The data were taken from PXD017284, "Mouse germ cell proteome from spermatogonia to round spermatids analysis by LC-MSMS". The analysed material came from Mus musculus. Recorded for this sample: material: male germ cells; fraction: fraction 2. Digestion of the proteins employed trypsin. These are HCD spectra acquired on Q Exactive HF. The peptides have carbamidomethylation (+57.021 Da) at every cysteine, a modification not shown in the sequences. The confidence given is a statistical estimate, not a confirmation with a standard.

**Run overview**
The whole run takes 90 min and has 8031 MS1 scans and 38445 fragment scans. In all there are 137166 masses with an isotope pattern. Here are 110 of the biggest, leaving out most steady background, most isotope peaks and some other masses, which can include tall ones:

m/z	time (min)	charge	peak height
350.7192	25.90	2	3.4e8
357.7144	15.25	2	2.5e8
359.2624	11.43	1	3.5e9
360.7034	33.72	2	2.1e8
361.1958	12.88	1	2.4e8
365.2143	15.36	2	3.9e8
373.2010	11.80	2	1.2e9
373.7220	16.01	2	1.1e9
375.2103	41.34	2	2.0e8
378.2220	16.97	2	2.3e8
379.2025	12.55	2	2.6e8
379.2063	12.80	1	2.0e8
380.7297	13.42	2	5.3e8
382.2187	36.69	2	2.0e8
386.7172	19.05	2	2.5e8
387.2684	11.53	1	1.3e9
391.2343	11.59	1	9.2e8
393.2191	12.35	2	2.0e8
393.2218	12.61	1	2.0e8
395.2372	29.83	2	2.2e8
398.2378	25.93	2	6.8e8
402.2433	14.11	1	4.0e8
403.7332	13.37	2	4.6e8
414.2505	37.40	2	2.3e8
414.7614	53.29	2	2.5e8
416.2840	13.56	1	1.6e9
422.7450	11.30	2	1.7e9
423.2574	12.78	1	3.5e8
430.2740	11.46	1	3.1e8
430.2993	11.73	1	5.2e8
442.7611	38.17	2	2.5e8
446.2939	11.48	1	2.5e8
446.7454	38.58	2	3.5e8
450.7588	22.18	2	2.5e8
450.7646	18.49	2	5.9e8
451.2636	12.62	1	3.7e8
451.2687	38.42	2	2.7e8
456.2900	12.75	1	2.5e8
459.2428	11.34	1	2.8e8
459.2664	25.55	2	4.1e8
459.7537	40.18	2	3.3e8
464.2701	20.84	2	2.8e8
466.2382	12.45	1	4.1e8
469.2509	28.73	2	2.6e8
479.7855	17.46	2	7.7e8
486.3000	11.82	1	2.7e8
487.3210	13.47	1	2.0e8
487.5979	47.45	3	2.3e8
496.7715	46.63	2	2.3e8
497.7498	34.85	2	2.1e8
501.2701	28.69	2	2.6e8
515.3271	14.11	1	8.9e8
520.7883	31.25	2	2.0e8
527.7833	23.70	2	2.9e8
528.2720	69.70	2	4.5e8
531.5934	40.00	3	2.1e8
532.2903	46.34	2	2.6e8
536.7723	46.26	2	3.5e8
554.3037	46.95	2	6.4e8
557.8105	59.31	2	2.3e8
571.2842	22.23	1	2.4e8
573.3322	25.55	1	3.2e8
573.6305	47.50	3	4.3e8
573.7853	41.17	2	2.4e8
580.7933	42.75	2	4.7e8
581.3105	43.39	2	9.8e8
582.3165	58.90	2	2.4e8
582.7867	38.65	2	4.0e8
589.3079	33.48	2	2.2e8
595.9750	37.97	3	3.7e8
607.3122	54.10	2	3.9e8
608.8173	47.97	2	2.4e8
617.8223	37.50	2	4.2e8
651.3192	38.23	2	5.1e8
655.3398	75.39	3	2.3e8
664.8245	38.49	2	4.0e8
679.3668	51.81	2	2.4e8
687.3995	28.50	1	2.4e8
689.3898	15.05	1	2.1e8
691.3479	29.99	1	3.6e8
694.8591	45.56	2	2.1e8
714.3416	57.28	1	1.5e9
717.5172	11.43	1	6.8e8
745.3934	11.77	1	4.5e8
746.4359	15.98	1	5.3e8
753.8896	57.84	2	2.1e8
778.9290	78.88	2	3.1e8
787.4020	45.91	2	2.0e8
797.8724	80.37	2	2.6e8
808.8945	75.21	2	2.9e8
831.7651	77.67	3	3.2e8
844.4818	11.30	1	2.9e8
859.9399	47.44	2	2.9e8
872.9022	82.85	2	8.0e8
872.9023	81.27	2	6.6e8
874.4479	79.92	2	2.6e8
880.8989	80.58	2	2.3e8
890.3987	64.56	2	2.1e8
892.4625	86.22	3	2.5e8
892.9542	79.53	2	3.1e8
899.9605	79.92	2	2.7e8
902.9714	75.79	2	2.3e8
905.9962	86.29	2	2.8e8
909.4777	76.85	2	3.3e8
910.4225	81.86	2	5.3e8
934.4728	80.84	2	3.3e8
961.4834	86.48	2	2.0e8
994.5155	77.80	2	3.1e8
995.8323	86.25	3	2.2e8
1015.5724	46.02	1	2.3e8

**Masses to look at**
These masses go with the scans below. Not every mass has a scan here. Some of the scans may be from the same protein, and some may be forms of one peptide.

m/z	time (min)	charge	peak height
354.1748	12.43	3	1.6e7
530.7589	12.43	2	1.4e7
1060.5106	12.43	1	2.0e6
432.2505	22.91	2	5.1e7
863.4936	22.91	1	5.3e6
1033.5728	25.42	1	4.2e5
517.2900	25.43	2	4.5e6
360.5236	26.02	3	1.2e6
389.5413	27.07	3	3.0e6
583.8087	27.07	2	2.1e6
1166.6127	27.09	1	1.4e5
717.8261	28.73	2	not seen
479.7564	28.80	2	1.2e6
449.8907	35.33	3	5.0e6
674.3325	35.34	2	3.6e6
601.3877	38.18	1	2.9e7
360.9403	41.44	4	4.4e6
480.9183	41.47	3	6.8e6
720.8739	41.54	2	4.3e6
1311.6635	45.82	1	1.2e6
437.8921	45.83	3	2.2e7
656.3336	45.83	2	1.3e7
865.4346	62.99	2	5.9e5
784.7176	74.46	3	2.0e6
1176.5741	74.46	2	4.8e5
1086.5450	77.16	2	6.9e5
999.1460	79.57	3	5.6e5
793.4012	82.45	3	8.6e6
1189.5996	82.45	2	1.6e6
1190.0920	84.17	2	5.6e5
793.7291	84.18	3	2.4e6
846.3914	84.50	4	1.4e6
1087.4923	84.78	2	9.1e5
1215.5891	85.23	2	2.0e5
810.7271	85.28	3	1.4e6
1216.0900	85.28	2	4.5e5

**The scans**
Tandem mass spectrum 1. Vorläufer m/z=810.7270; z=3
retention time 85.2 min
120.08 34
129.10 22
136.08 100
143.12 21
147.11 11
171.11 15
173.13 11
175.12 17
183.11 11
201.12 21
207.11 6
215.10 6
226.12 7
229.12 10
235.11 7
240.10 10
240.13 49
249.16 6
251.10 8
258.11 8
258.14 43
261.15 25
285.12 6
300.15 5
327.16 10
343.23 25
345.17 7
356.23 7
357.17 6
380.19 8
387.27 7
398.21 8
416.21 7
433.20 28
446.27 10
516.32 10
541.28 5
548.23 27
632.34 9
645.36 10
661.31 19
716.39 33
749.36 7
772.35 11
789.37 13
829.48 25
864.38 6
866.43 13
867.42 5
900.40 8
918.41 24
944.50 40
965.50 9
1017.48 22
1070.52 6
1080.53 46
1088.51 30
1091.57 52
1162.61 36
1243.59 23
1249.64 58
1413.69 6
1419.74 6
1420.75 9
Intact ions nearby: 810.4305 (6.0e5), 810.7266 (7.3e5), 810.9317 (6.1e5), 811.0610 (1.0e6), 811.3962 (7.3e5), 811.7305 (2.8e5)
Ions assigned:
y1 147.11
y2 261.15
y4 433.20
y5 548.23
y6 661.31
y7 789.37
y8 918.41
y9 1017.48
y10 1088.51
b3 356.23
b5 632.34
b7 866.43
b8 965.50
b9 1080.53
b10 1243.59
b12 1413.69
y1-H2O 129.10
y7-NH3 772.35
y8-H2O 900.40
y10-H2O 1070.52
b2-NH3 226.12
int. VA-CO 143.12
int. VA 171.11
int. SF-CO 207.11
int. VD 215.10
int. VE 229.12
int. SF 235.11
int. EQ-H2O 240.10
int. EQ 258.11
int. AVE 300.15
int. VEQ 357.17
immonium F 120.08
immonium Y 136.08
Suggested sequence: KNIFESFVDYVAVEQLDGDNK
How sure: 99%
Further peaks fit a co-eluting peptide: LSGLSAFDIAEELVR/2 at m/z 810.43, with y1 175.12, b2 201.12, b3 258.14, y3 387.27, y5 645.36, y6 716.39, y7 829.48, y8 944.50, y9 1091.57, y10 1162.61, y11 1249.64, y13 1419.74

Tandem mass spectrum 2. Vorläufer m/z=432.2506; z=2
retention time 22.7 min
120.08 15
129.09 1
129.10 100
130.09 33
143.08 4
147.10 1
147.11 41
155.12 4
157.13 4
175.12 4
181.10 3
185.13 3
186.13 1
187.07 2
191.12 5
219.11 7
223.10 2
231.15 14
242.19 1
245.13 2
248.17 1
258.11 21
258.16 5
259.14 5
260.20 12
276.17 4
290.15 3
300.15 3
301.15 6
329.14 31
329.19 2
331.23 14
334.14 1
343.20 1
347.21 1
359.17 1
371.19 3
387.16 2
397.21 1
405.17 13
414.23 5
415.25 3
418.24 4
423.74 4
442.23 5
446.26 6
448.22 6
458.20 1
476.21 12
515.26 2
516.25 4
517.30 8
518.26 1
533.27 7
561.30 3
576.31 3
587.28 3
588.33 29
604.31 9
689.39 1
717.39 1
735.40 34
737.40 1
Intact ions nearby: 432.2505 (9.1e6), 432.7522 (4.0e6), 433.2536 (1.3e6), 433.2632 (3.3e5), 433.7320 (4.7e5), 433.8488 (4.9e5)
Ions assigned:
y1 147.11
y2 260.20
y3 331.23
y4 446.26
y5 517.30
y6 588.33
y7 735.40
b2 276.17
b3 347.21
b4 418.24
b5 533.27
b6 604.31
b7 717.39
y1-H2O 129.10
y1-NH3 130.09
y2-H2O 242.19
b2-H2O 258.16
b2-NH3 259.14
b5-H2O 515.26
b5-NH3 516.25
b6-NH3 587.28
a2 248.17
a6 576.31
a7 689.39
prec-NH3²⁺ 423.74
int. AA 143.08
int. AI-CO 157.13
int. AI 185.13
int. AD 187.07
int. FA-CO 191.12
int. FA 219.11
int. AAD 258.11
int. FAA 290.15
int. DAI 300.15
int. AADA 329.14
int. ADAI 371.19
int. FAAD 405.17
immonium F 120.08
Suggested sequence: KFAADAIK
How sure: 99%

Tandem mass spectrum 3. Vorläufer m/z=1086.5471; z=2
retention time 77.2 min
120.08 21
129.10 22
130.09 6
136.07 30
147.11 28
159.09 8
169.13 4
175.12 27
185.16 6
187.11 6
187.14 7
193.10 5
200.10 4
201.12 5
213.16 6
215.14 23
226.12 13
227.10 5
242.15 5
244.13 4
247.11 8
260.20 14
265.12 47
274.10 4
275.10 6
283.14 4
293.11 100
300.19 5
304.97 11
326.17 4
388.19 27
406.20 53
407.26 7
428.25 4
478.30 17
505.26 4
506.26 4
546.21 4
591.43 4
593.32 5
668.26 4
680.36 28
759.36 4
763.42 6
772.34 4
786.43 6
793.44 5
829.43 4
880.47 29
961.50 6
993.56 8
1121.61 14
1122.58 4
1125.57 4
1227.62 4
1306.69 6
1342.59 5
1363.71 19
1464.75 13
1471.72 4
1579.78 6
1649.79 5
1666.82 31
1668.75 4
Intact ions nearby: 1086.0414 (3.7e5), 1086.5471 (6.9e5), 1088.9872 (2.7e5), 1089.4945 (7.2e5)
Ions assigned:
y1 147.11
y2 260.20
y3 407.26
y4 478.30
y5 593.32
y6 680.36
y7 793.44
y8 880.47
y9 993.56
y10 1121.61
y12 1306.69
y13 1363.71
y14 1464.75
y15 1579.78
y16 1666.82
b2 293.11
b3 406.20
b4 505.26
y1-H2O 129.10
y1-NH3 130.09
y16-NH3 1649.79
b2-H2O 275.10
b3-H2O 388.19
a2 265.12
int. LV-CO 185.16
int. VS 187.11
int. LS 201.12
int. LV 213.16
int. QL 242.15
int. DTG 274.10
int. LVS 300.19
immonium F 120.08
immonium Y 136.07
Suggested sequence: EYLVSDTGGQQLSISDAFIK at M+1
How sure: 99%

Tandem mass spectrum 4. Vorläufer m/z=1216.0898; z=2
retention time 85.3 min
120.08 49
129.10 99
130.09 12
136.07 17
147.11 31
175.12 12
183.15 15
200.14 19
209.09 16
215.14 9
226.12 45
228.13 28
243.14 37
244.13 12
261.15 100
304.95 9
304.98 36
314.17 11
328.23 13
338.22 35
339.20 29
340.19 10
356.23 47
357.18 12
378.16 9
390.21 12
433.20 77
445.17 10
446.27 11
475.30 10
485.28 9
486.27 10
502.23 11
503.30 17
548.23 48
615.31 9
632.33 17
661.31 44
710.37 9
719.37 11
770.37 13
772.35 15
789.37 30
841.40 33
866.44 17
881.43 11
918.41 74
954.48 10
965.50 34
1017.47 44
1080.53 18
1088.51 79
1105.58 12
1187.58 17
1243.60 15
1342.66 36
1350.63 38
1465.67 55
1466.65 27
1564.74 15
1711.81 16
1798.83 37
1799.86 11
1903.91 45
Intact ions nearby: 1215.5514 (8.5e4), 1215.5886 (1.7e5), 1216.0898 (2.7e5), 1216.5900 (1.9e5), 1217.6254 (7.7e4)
Ions assigned:
y1 147.11
y2 261.15
y4 433.20
y5 548.23
y6 661.31
y7 789.37
y8 918.41
y9 1017.47
y10 1088.51
y11 1187.58
y12 1350.63
y13 1465.67
y14 1564.74
y15 1711.81
y16 1798.83
b2 243.14
b3 356.23
b4 503.30
b5 632.33
b6 719.37
b7 866.44
b8 965.50
b9 1080.53
b10 1243.60
b11 1342.66
y1-H2O 129.10
y1-NH3 130.09
y2-NH3 244.13
y7-NH3 772.35
b2-NH3 226.12
b3-H2O 338.22
b3-NH3 339.20
b4-H2O 485.28
b4-NH3 486.27
b5-NH3 615.31
a3 328.23
a4 475.30
int. NI-CO 200.14
int. NI 228.13
int. VEQ 357.18
int. VDY 378.16
immonium F 120.08
immonium Y 136.07
Suggested sequence: KNIFESFVDYVAVEQLDGDNK at M+1
How sure: 99%

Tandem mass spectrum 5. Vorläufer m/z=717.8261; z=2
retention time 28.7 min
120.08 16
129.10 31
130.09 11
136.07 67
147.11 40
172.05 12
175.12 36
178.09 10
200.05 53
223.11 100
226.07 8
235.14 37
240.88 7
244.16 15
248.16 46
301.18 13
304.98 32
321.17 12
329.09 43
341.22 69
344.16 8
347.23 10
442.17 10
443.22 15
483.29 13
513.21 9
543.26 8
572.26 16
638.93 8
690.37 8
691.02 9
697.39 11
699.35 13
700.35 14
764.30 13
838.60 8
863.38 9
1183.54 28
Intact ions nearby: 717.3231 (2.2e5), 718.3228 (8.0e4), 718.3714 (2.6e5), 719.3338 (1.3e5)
Ions assigned: none
Suggested sequence: no confident match

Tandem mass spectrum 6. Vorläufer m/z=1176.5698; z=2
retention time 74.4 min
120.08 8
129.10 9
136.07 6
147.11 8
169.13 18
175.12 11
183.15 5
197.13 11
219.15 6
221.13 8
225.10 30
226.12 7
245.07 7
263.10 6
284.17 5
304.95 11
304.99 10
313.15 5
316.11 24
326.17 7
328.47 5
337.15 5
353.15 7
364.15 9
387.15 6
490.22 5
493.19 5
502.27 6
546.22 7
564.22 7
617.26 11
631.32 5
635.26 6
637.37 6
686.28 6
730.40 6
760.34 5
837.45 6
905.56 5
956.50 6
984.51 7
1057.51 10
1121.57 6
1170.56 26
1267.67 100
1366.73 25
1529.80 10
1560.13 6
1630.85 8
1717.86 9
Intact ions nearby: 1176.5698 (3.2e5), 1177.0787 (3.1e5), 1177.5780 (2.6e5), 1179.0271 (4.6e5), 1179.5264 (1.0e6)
Ions assigned:
y1 147.11
y2 284.17
y4 502.27
y5 631.32
y6 730.40
y11 1267.67
y12 1366.73
y13 1529.80
y14 1630.85
y15 1717.86
b3 364.15
b4 493.19
b5 564.22
b6 635.26
y1-H2O 129.10
b5-H2O 546.22
b6-H2O 617.26
a2 221.13
int. VP-CO 169.13
int. VP 197.13
int. DE 245.07
int. DEA 316.11
int. DEAA 387.15
immonium F 120.08
immonium Y 136.07
Suggested sequence: TFDEAASTYVPIAQQVEAFHK
How sure: 99%

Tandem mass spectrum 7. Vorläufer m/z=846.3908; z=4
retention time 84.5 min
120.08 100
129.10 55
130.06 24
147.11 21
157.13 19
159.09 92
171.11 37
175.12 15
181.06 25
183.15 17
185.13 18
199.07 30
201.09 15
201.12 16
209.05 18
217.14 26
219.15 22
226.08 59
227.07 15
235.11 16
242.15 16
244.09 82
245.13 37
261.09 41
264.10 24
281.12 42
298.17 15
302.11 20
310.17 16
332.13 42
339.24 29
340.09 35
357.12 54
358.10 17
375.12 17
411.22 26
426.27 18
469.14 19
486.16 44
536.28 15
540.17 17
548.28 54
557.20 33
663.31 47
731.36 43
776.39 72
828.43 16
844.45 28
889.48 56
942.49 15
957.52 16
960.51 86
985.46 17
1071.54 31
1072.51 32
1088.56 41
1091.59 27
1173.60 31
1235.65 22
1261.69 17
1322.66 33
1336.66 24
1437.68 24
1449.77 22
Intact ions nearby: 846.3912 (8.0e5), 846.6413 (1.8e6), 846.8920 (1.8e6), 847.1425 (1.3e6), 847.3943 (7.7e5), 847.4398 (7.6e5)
Ions assigned:
y1 147.11
y2 310.17
y3 411.22
y4 548.28
y5 663.31
y6 776.39
y7 889.48
y8 960.51
y9 1088.56
y10 1235.65
y11 1322.66
b2 244.09
b9 985.46
y1-H2O 129.10
y8-H2O 942.49
y9-NH3 1071.54
y9-NH3²⁺ 536.28
b2-H2O 226.08
b2-NH3 227.07
b3-H2O 357.12
b3-NH3 358.10
b4-H2O 486.16
b5-H2O 557.20
int. AI-CO 157.13
int. AI 185.13
int. EA 201.09
int. IS 201.12
int. SF 235.11
int. ME 261.09
int. ISP 298.17
int. DW 302.11
int. MEA 332.13
int. PLK 339.24
int. SPLK 426.27
immonium F 120.08
immonium W 159.09
Suggested sequence: ENMEAISPLKN(deam)GMVEDWDSFQAILDHTYK
How sure: 85%
Close rivals: none of these, probability 15%

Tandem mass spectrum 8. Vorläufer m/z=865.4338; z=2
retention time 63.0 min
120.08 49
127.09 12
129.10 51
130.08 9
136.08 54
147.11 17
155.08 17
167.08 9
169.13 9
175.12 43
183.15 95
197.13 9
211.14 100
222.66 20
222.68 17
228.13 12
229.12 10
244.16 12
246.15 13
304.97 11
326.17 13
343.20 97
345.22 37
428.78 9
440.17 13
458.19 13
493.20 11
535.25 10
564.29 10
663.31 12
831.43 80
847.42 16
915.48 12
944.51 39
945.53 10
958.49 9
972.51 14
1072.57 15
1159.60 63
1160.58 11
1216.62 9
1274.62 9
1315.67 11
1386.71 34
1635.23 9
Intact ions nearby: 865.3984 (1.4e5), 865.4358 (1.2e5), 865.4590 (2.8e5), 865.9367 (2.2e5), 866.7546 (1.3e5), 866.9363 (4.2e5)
Ions assigned:
y1 175.12
y3 345.22
y8 831.43
y9 944.51
y10 1072.57
y11 1159.60
b2 155.08
b5 458.19
b5-H2O 440.17
a2 127.09
Suggested sequence: GPSTDLSQLGSQVDLGR
How sure: 99%

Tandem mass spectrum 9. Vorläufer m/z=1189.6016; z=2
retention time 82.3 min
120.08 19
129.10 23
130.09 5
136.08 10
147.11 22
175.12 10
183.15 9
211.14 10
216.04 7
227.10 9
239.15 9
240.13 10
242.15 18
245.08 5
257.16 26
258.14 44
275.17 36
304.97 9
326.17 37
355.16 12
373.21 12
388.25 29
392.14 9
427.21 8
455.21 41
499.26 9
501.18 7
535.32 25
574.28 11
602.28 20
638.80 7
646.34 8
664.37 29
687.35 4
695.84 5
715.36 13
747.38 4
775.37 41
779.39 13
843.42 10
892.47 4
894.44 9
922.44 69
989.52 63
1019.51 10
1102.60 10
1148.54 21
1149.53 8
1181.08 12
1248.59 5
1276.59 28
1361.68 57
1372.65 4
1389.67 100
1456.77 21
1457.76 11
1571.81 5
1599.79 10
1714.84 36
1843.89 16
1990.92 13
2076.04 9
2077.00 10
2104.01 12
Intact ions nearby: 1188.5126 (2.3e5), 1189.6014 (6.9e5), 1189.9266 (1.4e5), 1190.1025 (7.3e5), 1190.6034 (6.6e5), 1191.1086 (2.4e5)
Ions assigned:
y1 147.11
y2 275.17
y3 388.25
y4 535.32
y5 664.37
y6 779.39
y7 892.47
y8 989.52
y9 1102.60
y12 1456.77
b4 499.26
b6 775.37
b7 922.44
b8 1019.51
b9 1148.54
b10 1276.59
b10²⁺ 638.80
b11 1389.67
b13 1599.79
b14 1714.84
b15 1843.89
b16 1990.92
b17 2104.01
y1-H2O 129.10
y1-NH3 130.09
y2-H2O 257.16
y2-NH3 258.14
b11-NH3 1372.65
a6 747.38
a7 894.44
a10 1248.59
a11 1361.68
a13 1571.81
a17 2076.04
prec-NH3²⁺ 1181.08
int. LP-CO 183.15
int. LP 211.14
int. PE 227.10
int. QL 242.15
int. DE 245.08
int. PLD 326.17
int. PEQ 355.16
int. DEF 392.14
int. PLDE 455.21
int. PLDEF 602.28
int. PLDEFL 715.36
immonium F 120.08
Suggested sequence: INDRFEFPEQLPLDEFLQK
How sure: 99%

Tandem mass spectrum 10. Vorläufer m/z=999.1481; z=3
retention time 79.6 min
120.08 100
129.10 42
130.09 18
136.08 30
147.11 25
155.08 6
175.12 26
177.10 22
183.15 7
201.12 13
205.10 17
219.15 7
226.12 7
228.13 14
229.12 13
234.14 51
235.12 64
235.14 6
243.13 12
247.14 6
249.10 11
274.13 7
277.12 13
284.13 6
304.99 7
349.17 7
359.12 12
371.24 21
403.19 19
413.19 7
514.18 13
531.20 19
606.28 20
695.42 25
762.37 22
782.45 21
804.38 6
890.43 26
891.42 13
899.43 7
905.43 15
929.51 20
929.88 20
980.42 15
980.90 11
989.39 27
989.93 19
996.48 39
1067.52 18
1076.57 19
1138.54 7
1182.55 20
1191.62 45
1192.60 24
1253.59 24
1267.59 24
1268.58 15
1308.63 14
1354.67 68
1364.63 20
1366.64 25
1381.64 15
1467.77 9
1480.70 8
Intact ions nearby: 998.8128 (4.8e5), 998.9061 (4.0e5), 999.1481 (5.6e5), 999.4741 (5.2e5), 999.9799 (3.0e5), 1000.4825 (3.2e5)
Ions assigned:
y1 147.11
y2 234.14
y3 349.17
y5 606.28
y7 762.37
y8 899.43
y9 996.48
y10 1067.52
y11 1182.55
y12 1253.59
y13 1381.64
y14 1480.70
b2 205.10
b8 890.43
b10 1138.54
b11 1267.59
b12 1366.64
y1-H2O 129.10
y1-NH3 130.09
y13-NH3 1364.63
a2 177.10
int. GVA 228.13
immonium F 120.08
Suggested sequence: GFIDDDKVTFEVFVQADAPHGVAWDSK at M+2
How sure: 99%

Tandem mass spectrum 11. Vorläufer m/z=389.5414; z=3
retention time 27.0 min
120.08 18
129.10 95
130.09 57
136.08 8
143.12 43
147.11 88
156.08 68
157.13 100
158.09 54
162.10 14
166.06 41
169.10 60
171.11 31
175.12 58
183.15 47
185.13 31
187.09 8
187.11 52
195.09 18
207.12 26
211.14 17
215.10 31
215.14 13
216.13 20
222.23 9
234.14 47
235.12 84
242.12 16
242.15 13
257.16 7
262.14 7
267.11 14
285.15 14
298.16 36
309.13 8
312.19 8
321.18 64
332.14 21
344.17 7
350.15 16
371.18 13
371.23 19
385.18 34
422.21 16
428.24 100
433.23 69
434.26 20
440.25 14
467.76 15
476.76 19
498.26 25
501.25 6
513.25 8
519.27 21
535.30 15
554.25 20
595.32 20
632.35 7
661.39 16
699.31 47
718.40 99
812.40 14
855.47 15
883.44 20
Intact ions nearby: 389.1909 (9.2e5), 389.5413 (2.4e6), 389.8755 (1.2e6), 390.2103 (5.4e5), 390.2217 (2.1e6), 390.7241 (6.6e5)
Ions assigned:
y1 147.11
y2 234.14
y3 321.18
y4 434.26
y7 661.39
y8 718.40
y9 855.47
y9²⁺ 428.24
y10²⁺ 476.76
b2 215.10
y1-H2O 129.10
y1-NH3 130.09
y2-H2O 216.13
y10-H2O²⁺ 467.76
a2 187.11
int. GGGL 285.15
int. HGGG 309.13
int. GLLS 371.23
int. PHGGGL 519.27
Suggested sequence: VDPHGGGLLSSK
How sure: 99%

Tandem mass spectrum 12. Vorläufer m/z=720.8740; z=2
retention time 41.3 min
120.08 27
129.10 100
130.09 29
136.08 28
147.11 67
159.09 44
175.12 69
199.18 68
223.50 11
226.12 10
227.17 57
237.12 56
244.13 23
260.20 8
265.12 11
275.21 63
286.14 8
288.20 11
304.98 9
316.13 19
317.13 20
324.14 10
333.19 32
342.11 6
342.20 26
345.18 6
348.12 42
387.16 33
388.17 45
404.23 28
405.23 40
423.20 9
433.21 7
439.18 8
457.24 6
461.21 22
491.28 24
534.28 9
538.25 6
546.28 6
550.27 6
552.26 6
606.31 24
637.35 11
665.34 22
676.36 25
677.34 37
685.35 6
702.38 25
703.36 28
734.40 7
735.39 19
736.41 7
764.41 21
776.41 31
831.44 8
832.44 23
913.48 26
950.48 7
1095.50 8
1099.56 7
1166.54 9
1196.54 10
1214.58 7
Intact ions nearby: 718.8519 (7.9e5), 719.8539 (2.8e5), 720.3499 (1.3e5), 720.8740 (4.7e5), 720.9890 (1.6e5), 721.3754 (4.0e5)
Ions assigned:
y1 147.11
y2 275.21
y4 491.28
y5 606.31
y6 677.34
y7 776.41
y8 913.48
y8²⁺ 457.24
y9 1099.56
y9²⁺ 550.27
y10 1214.58
b2 227.17
b3 342.20
b5 665.34
b6 764.41
b8 950.48
b10 1166.54
y1-H2O 129.10
y1-NH3 130.09
a2 199.18
a5 637.35
a6 736.41
int. VAN(deam) 286.14
int. TDK 345.18
immonium W 159.09
Suggested sequence: ILDWHVAN(deam)TDKK
How sure: 99%

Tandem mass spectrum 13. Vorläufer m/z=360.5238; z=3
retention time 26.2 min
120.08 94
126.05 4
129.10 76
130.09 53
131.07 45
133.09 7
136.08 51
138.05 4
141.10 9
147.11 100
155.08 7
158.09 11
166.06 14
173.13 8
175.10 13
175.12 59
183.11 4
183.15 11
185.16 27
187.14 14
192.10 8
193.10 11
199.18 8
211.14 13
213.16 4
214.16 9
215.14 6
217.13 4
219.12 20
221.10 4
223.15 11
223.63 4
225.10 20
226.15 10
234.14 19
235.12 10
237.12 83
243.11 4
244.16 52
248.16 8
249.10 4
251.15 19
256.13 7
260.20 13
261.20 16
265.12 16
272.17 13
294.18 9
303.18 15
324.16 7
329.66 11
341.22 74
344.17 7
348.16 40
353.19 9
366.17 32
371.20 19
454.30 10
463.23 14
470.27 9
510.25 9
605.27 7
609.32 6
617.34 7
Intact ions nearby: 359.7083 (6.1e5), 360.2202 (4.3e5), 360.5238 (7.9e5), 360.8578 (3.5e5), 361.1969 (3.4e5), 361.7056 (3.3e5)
Ions assigned:
y1 147.11
y2 234.14
y3 371.20
y4 470.27
y5 617.34
b2 251.15
b3 366.17
b4 463.23
y1-H2O 129.10
y1-NH3 130.09
y3-H2O 353.19
b3-H2O 348.16
a2 223.15
int. VHS 324.16
immonium F 120.08
Suggested sequence: HLDPFVHSK
How sure: 99%

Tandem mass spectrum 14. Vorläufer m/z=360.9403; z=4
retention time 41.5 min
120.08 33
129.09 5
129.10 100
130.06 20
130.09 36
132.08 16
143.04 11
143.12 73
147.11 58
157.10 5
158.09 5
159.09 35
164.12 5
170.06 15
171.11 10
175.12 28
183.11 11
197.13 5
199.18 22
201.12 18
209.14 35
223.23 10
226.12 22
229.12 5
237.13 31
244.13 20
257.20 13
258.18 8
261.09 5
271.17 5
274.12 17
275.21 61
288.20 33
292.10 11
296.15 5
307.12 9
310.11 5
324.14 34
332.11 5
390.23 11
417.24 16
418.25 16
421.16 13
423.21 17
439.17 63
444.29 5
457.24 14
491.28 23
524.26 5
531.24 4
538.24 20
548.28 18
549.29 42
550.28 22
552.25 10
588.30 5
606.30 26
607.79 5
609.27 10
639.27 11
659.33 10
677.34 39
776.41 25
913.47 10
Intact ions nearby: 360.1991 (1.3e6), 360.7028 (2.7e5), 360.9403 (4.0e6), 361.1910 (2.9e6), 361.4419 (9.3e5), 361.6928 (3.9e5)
Same neutral mass as scan 12, in a different charge state and at about the same time. The peaks in common include scan 12's y2, y4, y5, y6, y7, y8, y8²⁺ and y9²⁺.
Ions assigned:
y1 147.11
y2 275.21
y3 390.23
y4 491.28
y5 606.30
y6 677.34
y7 776.41
y8 913.47
y8²⁺ 457.24
y9²⁺ 550.28
y10²⁺ 607.79
y1-H2O 129.10
y1-NH3 130.09
y2-H2O 257.20
y2-NH3 258.18
y4-H2O²⁺ 237.13
y5-H2O 588.30
y6-H2O 659.33
a2 199.18
int. N(deam)TD 332.11
int. DWH 439.17
int. DWHV 538.24
int. LDWH 552.25
immonium W 159.09
Suggested sequence: ILDWHVAN(deam)TDKK
How sure: 99%

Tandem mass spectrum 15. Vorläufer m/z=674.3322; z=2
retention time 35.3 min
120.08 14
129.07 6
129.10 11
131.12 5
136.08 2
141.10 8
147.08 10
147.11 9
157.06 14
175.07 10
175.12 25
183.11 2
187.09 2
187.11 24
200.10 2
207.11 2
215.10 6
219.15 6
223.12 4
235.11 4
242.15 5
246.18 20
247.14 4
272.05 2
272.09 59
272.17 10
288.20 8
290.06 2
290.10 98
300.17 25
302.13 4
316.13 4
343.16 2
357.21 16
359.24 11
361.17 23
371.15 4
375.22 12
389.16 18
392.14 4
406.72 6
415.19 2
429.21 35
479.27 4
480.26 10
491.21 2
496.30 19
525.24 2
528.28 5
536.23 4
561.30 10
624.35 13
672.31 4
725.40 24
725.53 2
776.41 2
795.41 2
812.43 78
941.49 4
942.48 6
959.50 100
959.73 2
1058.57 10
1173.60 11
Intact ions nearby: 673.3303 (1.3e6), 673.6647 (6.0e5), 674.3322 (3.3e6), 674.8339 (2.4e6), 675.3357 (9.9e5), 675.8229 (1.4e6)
Ions assigned:
y1 175.12
y2 288.20
y3 359.24
y4 496.30
y5 624.35
y6 725.40
y7 812.43
y7²⁺ 406.72
y8 959.50
y8²⁺ 480.26
y9 1058.57
y10 1173.60
b2 175.07
b3 290.10
b4 389.16
b5 536.23
y4-NH3 479.27
y7-NH3 795.41
y8-H2O 941.49
y8-NH3 942.48
b2-H2O 157.06
b3-H2O 272.09
b4-H2O 371.15
a2 147.08
a4 361.17
int. DV-CO 187.11
int. FS-CO 207.11
int. DV 215.10
int. VF-CO 219.15
int. FS 235.11
int. VF 247.14
int. SDV 302.13
immonium F 120.08
Suggested sequence: SSDVFSTQHALR
How sure: 99%

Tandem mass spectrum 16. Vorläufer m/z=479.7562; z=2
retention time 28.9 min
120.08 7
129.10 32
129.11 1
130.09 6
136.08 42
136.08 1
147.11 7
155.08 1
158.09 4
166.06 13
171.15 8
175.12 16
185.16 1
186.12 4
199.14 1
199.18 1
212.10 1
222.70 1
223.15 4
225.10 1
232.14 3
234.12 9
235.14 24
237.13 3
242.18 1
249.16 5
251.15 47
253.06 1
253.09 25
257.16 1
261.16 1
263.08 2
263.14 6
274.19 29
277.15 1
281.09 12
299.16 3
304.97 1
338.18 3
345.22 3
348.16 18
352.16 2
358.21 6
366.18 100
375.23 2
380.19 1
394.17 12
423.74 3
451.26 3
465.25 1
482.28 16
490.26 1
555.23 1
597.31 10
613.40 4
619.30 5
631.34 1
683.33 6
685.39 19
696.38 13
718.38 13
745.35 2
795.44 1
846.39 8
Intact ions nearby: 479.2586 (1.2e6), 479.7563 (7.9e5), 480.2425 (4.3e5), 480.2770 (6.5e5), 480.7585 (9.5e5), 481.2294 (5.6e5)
Ions assigned:
y1 175.12
y2 232.14
y3 345.22
y4 482.28
y5 597.31
y5²⁺ 299.16
y6 696.38
y7 795.44
b2 263.14
y1-NH3 158.09
a2 235.14
int. VN(deam)H 352.16
int. N(deam)HL 366.18
int. VN(deam)HL 465.25
immonium R 129.11
immonium Y 136.08
Suggested sequence: YVVN(deam)HLGR
How sure: 99%

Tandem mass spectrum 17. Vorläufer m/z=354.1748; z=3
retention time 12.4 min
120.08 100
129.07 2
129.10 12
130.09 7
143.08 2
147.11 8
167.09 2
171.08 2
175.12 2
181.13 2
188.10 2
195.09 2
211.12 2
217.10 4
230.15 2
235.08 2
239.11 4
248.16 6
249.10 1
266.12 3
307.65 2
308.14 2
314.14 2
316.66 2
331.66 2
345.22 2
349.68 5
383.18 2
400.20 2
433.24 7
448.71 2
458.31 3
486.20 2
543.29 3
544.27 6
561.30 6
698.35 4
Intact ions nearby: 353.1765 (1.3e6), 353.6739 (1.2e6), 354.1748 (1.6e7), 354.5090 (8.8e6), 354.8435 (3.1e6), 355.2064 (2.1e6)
Ions assigned:
y1 147.11
y2 248.16
y4 433.24
y5 561.30
y6 698.35
y6²⁺ 349.68
y7²⁺ 400.20
y1-H2O 129.10
y1-NH3 130.09
y2-H2O 230.15
y5-H2O 543.29
y5-NH3 544.27
y8-NH3²⁺ 448.71
int. TH-CO 211.12
int. TH 239.11
int. HQ 266.12
int. QGQ 314.14
immonium F 120.08
Suggested sequence: FNTHQGQTK
How sure: 99%

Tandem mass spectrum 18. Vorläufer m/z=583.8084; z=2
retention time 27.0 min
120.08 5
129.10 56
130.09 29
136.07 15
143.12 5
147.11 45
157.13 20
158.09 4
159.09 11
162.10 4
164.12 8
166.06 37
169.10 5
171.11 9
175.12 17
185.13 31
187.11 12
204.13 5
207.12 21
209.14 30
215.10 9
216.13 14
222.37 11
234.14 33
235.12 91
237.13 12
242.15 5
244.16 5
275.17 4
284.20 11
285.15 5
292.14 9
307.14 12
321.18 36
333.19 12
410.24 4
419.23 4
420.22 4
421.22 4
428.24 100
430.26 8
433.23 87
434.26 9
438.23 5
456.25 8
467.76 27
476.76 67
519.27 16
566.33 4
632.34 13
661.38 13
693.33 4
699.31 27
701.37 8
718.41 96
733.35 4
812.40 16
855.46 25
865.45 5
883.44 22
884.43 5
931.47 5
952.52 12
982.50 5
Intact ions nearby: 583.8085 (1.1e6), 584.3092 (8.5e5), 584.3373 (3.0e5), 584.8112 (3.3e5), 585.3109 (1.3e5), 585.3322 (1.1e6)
The same neutral mass as scan 11, at another charge and at about the same time. Shared peaks include that scan's y2, y3, y4, y7, y8, y9, y9²⁺ and y10²⁺.
Ions assigned:
y1 147.11
y2 234.14
y3 321.18
y4 434.26
y7 661.38
y8 718.41
y9 855.46
y9²⁺ 428.24
y10 952.52
y10²⁺ 476.76
b2 215.10
b8 733.35
y1-H2O 129.10
y1-NH3 130.09
y2-H2O 216.13
y8-NH3 701.37
y9-H2O²⁺ 419.23
y10-H2O²⁺ 467.76
a2 187.11
int. GL-CO 143.12
int. GL 171.11
int. PH-CO 207.12
int. PH 235.12
int. GLL 284.20
int. GGGL 285.15
int. PHG 292.14
int. PHGGGL 519.27
Suggested sequence: VDPHGGGLLSSK
How sure: 99%

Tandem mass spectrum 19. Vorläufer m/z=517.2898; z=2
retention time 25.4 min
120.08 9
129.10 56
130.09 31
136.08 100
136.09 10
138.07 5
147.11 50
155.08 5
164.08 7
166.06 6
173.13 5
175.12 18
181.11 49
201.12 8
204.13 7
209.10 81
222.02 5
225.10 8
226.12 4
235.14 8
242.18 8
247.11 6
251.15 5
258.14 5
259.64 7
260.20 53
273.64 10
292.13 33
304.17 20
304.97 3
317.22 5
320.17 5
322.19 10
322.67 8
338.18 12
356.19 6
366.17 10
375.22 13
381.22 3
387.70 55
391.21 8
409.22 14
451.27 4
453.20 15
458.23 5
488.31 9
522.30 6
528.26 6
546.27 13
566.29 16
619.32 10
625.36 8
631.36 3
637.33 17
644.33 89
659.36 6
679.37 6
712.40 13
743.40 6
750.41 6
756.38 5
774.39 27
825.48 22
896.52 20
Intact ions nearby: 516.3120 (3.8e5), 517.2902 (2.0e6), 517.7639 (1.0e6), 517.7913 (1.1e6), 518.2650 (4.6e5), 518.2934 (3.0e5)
Ions assigned:
y1 147.11
y2 260.20
y3 375.22
y4 488.31
y5 625.36
y6 712.40
y7 825.48
y8 896.52
b2 209.10
b3 322.19
b4 409.22
b5 546.27
b5²⁺ 273.64
b6 659.36
b7 774.39
b7²⁺ 387.70
y1-H2O 129.10
y1-NH3 130.09
y2-H2O 242.18
b3-H2O 304.17
b4-H2O 391.21
b5-H2O 528.26
b7-H2O 756.38
a2 181.11
a4 381.22
int. LS-CO 173.13
int. LS 201.12
int. SH 225.10
int. HL 251.15
int. LSH-H2O 320.17
int. LSH 338.18
int. HLD 366.17
int. LSHL 451.27
int. SHLD 453.20
Suggested sequence: HALSHLDLK
How sure: 99%

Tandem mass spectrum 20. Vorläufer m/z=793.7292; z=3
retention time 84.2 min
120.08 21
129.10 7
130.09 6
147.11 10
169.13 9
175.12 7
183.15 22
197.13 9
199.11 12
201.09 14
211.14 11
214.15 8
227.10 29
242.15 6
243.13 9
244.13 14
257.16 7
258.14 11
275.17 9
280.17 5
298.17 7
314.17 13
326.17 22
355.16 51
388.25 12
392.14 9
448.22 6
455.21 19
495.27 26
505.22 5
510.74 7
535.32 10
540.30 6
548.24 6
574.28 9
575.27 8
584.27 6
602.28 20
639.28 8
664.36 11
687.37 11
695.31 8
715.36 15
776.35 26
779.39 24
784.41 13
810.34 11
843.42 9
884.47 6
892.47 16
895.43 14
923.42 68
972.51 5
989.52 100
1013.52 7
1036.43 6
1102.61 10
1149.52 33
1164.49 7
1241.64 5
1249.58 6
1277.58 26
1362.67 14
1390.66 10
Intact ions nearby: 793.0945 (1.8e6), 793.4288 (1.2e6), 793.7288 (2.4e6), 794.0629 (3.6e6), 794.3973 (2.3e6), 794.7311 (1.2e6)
Relative to scan 9, this peptide measures about 0.98 Da heavier. Recurring here: scan 9's y2, y3, y4, y5, y6, y7, y8 and y9. Moved by the same mass: that scan's b6 to 776.35, b7 to 923.42, b9 to 1149.52, b10 to 1277.58, b11 to 1390.66.
Ions assigned:
y1 147.11
y2 275.17
y3 388.25
y4 535.32
y5 664.36
y6 779.39
y7 892.47
y8 989.52
y8²⁺ 495.27
y9 1102.61
b6 776.35
b7 923.42
b8²⁺ 510.74
b9 1149.52
b9²⁺ 575.27
b10 1277.58
b11 1390.66
y1-H2O 129.10
y1-NH3 130.09
y2-H2O 257.16
y2-NH3 258.14
a7 895.43
a10 1249.58
a11 1362.67
int. LP-CO 183.15
int. PE-CO 199.11
int. LP 211.14
int. QL-CO 214.15
int. PE 227.10
int. QL 242.15
int. PLD 326.17
int. PEQ 355.16
int. DEF 392.14
int. PLDE 455.21
int. LDEF 505.22
int. DRFE 548.24
int. PLDEF 602.28
int. PLDEFL 715.36
immonium F 120.08
Suggested sequence: IN(deam)DRFEFPEQLPLDEFLQK
How sure: 90%

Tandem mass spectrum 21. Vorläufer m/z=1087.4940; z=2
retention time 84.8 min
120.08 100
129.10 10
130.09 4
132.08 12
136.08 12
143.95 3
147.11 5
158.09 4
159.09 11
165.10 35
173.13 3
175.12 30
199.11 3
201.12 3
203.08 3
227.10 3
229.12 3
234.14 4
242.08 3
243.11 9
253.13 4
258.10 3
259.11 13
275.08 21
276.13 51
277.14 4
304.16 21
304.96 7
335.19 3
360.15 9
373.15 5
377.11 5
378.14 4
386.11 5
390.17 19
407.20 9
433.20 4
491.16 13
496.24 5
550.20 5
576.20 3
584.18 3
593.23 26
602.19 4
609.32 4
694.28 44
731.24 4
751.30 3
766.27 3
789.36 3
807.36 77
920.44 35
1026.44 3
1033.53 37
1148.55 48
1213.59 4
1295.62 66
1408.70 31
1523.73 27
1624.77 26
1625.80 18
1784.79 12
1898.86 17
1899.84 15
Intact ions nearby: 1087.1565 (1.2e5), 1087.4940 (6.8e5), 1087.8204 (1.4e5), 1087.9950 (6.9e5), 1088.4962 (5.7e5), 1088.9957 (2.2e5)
Ions assigned:
y1 175.12
y2 304.16
y3 433.20
y4 593.23
y5 694.28
y6 807.36
y7 920.44
y8 1033.53
y9 1148.55
y10 1295.62
y11 1408.70
y12 1523.73
y13 1624.77
y14 1784.79
y15 1898.86
b2 276.13
b3 390.17
b4 550.20
b6 766.27
b8 1026.44
y1-NH3 158.09
y4-NH3 576.20
y6-H2O 789.36
b2-NH3 259.11
b3-NH3 373.15
int. QN 243.11
int. NC 275.08
int. CTD 377.11
int. NCTD 491.16
immonium F 120.08
Suggested sequence: FQNCTDLFDLILTCEER
How sure: 99%

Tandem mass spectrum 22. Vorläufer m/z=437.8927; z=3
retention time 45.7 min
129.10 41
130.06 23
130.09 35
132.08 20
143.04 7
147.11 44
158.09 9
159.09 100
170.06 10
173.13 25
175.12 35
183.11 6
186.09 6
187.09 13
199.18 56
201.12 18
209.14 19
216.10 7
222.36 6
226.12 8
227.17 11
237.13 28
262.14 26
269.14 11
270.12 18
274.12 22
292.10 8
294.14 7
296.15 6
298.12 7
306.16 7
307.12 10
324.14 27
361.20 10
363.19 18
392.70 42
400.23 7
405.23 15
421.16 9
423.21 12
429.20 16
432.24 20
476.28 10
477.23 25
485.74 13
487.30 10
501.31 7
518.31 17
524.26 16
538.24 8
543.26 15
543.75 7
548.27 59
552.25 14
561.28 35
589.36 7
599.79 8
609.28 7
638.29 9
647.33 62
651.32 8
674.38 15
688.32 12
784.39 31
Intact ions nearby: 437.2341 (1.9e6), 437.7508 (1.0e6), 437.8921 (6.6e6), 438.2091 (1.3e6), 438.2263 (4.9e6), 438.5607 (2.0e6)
Relative to scan 14, the neutral mass is about 129.08 Da lighter. Recurring here: scan 14's y1. Shifted by that mass, divided by the ion's charge: scan 14's y5 to 477.23 (y4 here), y6 to 548.27 (y5 here), y7 to 647.33 (y6 here), y8 to 784.39 (y7 here), y8²⁺ to 392.70 (y7²⁺ here).
Ions assigned:
y1 147.11
y2 262.14
y3 363.19
y4 477.23
y5 548.27
y6 647.33
y7 784.39
y7²⁺ 392.70
y8²⁺ 485.74
y9²⁺ 543.26
y10²⁺ 599.79
b2 227.17
y1-H2O 129.10
y1-NH3 130.09
a2 199.18
int. AN-CO 158.09
int. AN 186.09
int. HV-CO 209.14
int. NT 216.10
int. HV 237.13
int. WH-CO 296.15
int. WH 324.14
int. WHV 423.21
int. DWHV 538.24
int. LDWH 552.25
immonium W 159.09
Suggested sequence: ILDWHVANTDK
How sure: 99%

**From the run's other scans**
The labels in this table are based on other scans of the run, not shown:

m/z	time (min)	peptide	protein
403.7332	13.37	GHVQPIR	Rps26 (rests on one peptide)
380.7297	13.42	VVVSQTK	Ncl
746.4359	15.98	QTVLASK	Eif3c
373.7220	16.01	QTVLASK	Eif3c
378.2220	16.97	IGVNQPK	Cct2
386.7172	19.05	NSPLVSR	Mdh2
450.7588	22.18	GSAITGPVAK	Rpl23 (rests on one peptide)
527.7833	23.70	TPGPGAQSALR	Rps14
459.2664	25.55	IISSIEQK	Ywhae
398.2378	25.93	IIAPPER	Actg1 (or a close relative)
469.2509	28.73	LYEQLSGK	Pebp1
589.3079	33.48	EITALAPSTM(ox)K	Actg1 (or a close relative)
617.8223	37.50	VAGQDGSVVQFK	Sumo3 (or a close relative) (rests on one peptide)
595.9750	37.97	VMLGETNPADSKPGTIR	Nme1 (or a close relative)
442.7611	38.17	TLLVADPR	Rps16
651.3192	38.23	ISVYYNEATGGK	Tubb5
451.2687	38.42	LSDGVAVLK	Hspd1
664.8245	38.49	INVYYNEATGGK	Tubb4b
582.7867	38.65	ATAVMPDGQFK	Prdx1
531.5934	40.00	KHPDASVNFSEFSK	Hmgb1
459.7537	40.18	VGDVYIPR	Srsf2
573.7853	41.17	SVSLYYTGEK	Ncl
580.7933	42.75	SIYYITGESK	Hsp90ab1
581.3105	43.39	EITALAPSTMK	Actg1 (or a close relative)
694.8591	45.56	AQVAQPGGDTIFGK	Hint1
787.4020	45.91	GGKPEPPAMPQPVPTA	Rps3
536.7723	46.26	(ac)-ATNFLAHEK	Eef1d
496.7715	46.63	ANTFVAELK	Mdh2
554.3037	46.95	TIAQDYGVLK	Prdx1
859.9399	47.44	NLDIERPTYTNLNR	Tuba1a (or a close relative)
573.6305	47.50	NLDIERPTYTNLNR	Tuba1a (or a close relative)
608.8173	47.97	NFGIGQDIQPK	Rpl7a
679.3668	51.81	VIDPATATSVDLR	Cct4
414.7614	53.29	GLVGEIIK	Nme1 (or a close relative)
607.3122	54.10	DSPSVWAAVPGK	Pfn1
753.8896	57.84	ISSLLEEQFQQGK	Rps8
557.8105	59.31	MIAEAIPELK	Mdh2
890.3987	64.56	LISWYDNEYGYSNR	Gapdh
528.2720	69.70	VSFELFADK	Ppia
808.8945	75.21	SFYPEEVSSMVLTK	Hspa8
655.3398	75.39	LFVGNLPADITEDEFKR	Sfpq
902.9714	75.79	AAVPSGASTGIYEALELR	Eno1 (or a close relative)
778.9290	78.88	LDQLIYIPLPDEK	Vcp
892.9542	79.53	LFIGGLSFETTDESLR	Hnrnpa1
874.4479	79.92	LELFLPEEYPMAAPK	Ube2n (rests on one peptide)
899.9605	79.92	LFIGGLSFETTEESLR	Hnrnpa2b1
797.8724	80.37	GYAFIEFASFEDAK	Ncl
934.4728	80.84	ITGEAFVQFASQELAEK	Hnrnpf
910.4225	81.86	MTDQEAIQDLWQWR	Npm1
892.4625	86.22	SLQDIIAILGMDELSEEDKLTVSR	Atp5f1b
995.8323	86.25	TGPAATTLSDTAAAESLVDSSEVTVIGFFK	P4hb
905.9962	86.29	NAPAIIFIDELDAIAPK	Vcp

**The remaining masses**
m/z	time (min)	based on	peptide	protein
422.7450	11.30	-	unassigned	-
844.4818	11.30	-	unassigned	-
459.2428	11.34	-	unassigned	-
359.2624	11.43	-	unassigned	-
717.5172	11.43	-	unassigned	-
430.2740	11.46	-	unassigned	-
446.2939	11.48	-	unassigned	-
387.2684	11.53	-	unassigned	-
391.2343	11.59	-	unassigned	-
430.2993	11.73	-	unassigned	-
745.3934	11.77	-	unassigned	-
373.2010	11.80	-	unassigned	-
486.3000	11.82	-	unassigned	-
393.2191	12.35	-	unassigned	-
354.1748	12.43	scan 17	FNTHQGQTK	Mvd
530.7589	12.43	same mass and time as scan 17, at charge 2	FNTHQGQTK	Mvd
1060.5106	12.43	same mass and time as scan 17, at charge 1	FNTHQGQTK	Mvd
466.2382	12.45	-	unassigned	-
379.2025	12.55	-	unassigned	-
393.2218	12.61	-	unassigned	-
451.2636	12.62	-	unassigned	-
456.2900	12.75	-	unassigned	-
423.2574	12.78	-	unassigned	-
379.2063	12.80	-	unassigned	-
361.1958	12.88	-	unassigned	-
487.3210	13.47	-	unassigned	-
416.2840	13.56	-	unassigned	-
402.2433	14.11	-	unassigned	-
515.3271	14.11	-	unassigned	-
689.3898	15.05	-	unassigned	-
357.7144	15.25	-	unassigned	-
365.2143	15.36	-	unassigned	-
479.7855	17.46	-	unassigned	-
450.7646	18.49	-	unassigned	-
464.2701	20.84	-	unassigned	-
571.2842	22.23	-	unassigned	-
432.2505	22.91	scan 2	KFAADAIK	Taldo1
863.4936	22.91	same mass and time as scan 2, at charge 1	KFAADAIK	Taldo1
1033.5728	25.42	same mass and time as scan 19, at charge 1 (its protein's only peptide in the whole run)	HALSHLDLK	Pramel3b (rests on one peptide)
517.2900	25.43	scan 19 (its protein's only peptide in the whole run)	HALSHLDLK	Pramel3b (rests on one peptide)
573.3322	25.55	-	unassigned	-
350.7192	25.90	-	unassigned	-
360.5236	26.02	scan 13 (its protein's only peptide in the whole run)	HLDPFVHSK	Pikfyve (rests on one peptide)
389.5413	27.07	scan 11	VDPHGGGLLSSK	Nipbl
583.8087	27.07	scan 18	VDPHGGGLLSSK	Nipbl
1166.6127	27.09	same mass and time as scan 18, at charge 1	VDPHGGGLLSSK	Nipbl
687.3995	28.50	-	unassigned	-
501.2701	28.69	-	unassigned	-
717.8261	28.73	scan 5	unassigned	-
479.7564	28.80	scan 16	YVVN(deam)HLGR	Ndufa9
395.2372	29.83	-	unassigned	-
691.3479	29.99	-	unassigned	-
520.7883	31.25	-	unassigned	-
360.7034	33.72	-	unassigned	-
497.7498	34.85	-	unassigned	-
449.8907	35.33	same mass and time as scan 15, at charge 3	SSDVFSTQHALR	Kif4
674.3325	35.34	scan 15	SSDVFSTQHALR	Kif4
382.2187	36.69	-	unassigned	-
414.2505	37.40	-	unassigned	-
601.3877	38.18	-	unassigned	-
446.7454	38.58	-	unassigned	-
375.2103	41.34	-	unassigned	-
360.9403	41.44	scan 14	ILDWHVAN(deam)TDKK	Taldo1
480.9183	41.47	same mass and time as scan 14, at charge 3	ILDWHVAN(deam)TDKK	Taldo1
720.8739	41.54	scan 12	ILDWHVAN(deam)TDKK	Taldo1
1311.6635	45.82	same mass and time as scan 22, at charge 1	ILDWHVANTDK	Taldo1
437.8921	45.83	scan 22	ILDWHVANTDK	Taldo1
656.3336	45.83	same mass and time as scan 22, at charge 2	ILDWHVANTDK	Taldo1
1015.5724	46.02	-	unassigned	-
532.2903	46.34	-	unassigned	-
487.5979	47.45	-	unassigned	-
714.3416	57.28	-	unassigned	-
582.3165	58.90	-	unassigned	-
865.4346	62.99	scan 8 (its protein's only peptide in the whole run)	GPSTDLSQLGSQVDLGR	Bcorl1 (rests on one peptide)
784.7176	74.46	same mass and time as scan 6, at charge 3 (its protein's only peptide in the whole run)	TFDEAASTYVPIAQQVEAFHK	Tpx2 (rests on one peptide)
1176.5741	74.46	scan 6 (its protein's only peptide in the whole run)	TFDEAASTYVPIAQQVEAFHK	Tpx2 (rests on one peptide)
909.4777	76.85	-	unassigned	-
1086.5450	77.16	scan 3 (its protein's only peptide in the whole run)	EYLVSDTGGQQLSISDAFIK at M+1	Pikfyve (rests on one peptide)
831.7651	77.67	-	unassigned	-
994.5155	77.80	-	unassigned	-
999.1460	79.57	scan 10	GFIDDDKVTFEVFVQADAPHGVAWDSK at M+2	Usp7
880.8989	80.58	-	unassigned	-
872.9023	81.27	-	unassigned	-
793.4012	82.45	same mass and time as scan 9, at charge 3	INDRFEFPEQLPLDEFLQK	Usp7
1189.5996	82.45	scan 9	INDRFEFPEQLPLDEFLQK	Usp7
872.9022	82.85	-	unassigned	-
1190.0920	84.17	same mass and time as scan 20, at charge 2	IN(deam)DRFEFPEQLPLDEFLQK	Usp7
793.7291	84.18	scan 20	IN(deam)DRFEFPEQLPLDEFLQK	Usp7
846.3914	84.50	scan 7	ENMEAISPLKN(deam)GMVEDWDSFQAILDHTYK	Actl6a
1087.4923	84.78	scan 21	FQNCTDLFDLILTCEER	Ssu72
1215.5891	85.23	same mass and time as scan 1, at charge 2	KNIFESFVDYVAVEQLDGDNK	Usp7
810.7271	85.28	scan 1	KNIFESFVDYVAVEQLDGDNK	Usp7
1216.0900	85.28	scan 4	KNIFESFVDYVAVEQLDGDNK at M+1	Usp7
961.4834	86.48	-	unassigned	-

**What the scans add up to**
- Scans 1, 4, 9, 10 and 20: 3 peptides of Ubiquitin carboxyl-terminal hydrolase 7 (Usp7, Q6A4J8). These scans cover residues 183-209, 359-379 and 422-440 of its 1103 residues.
- Scans 2, 12, 14 and 22: 3 peptides of Transaldolase (Taldo1, Q93092). These scans cover residues 193-204 and 314-321 of its 337 residues.
- Scans 3 and 13: 2 peptides of 1-phosphatidylinositol 3-phosphate 5-kinase (Pikfyve, Q9Z1T6). These scans cover residues 546-565 and 1165-1173 of its 2097 residues.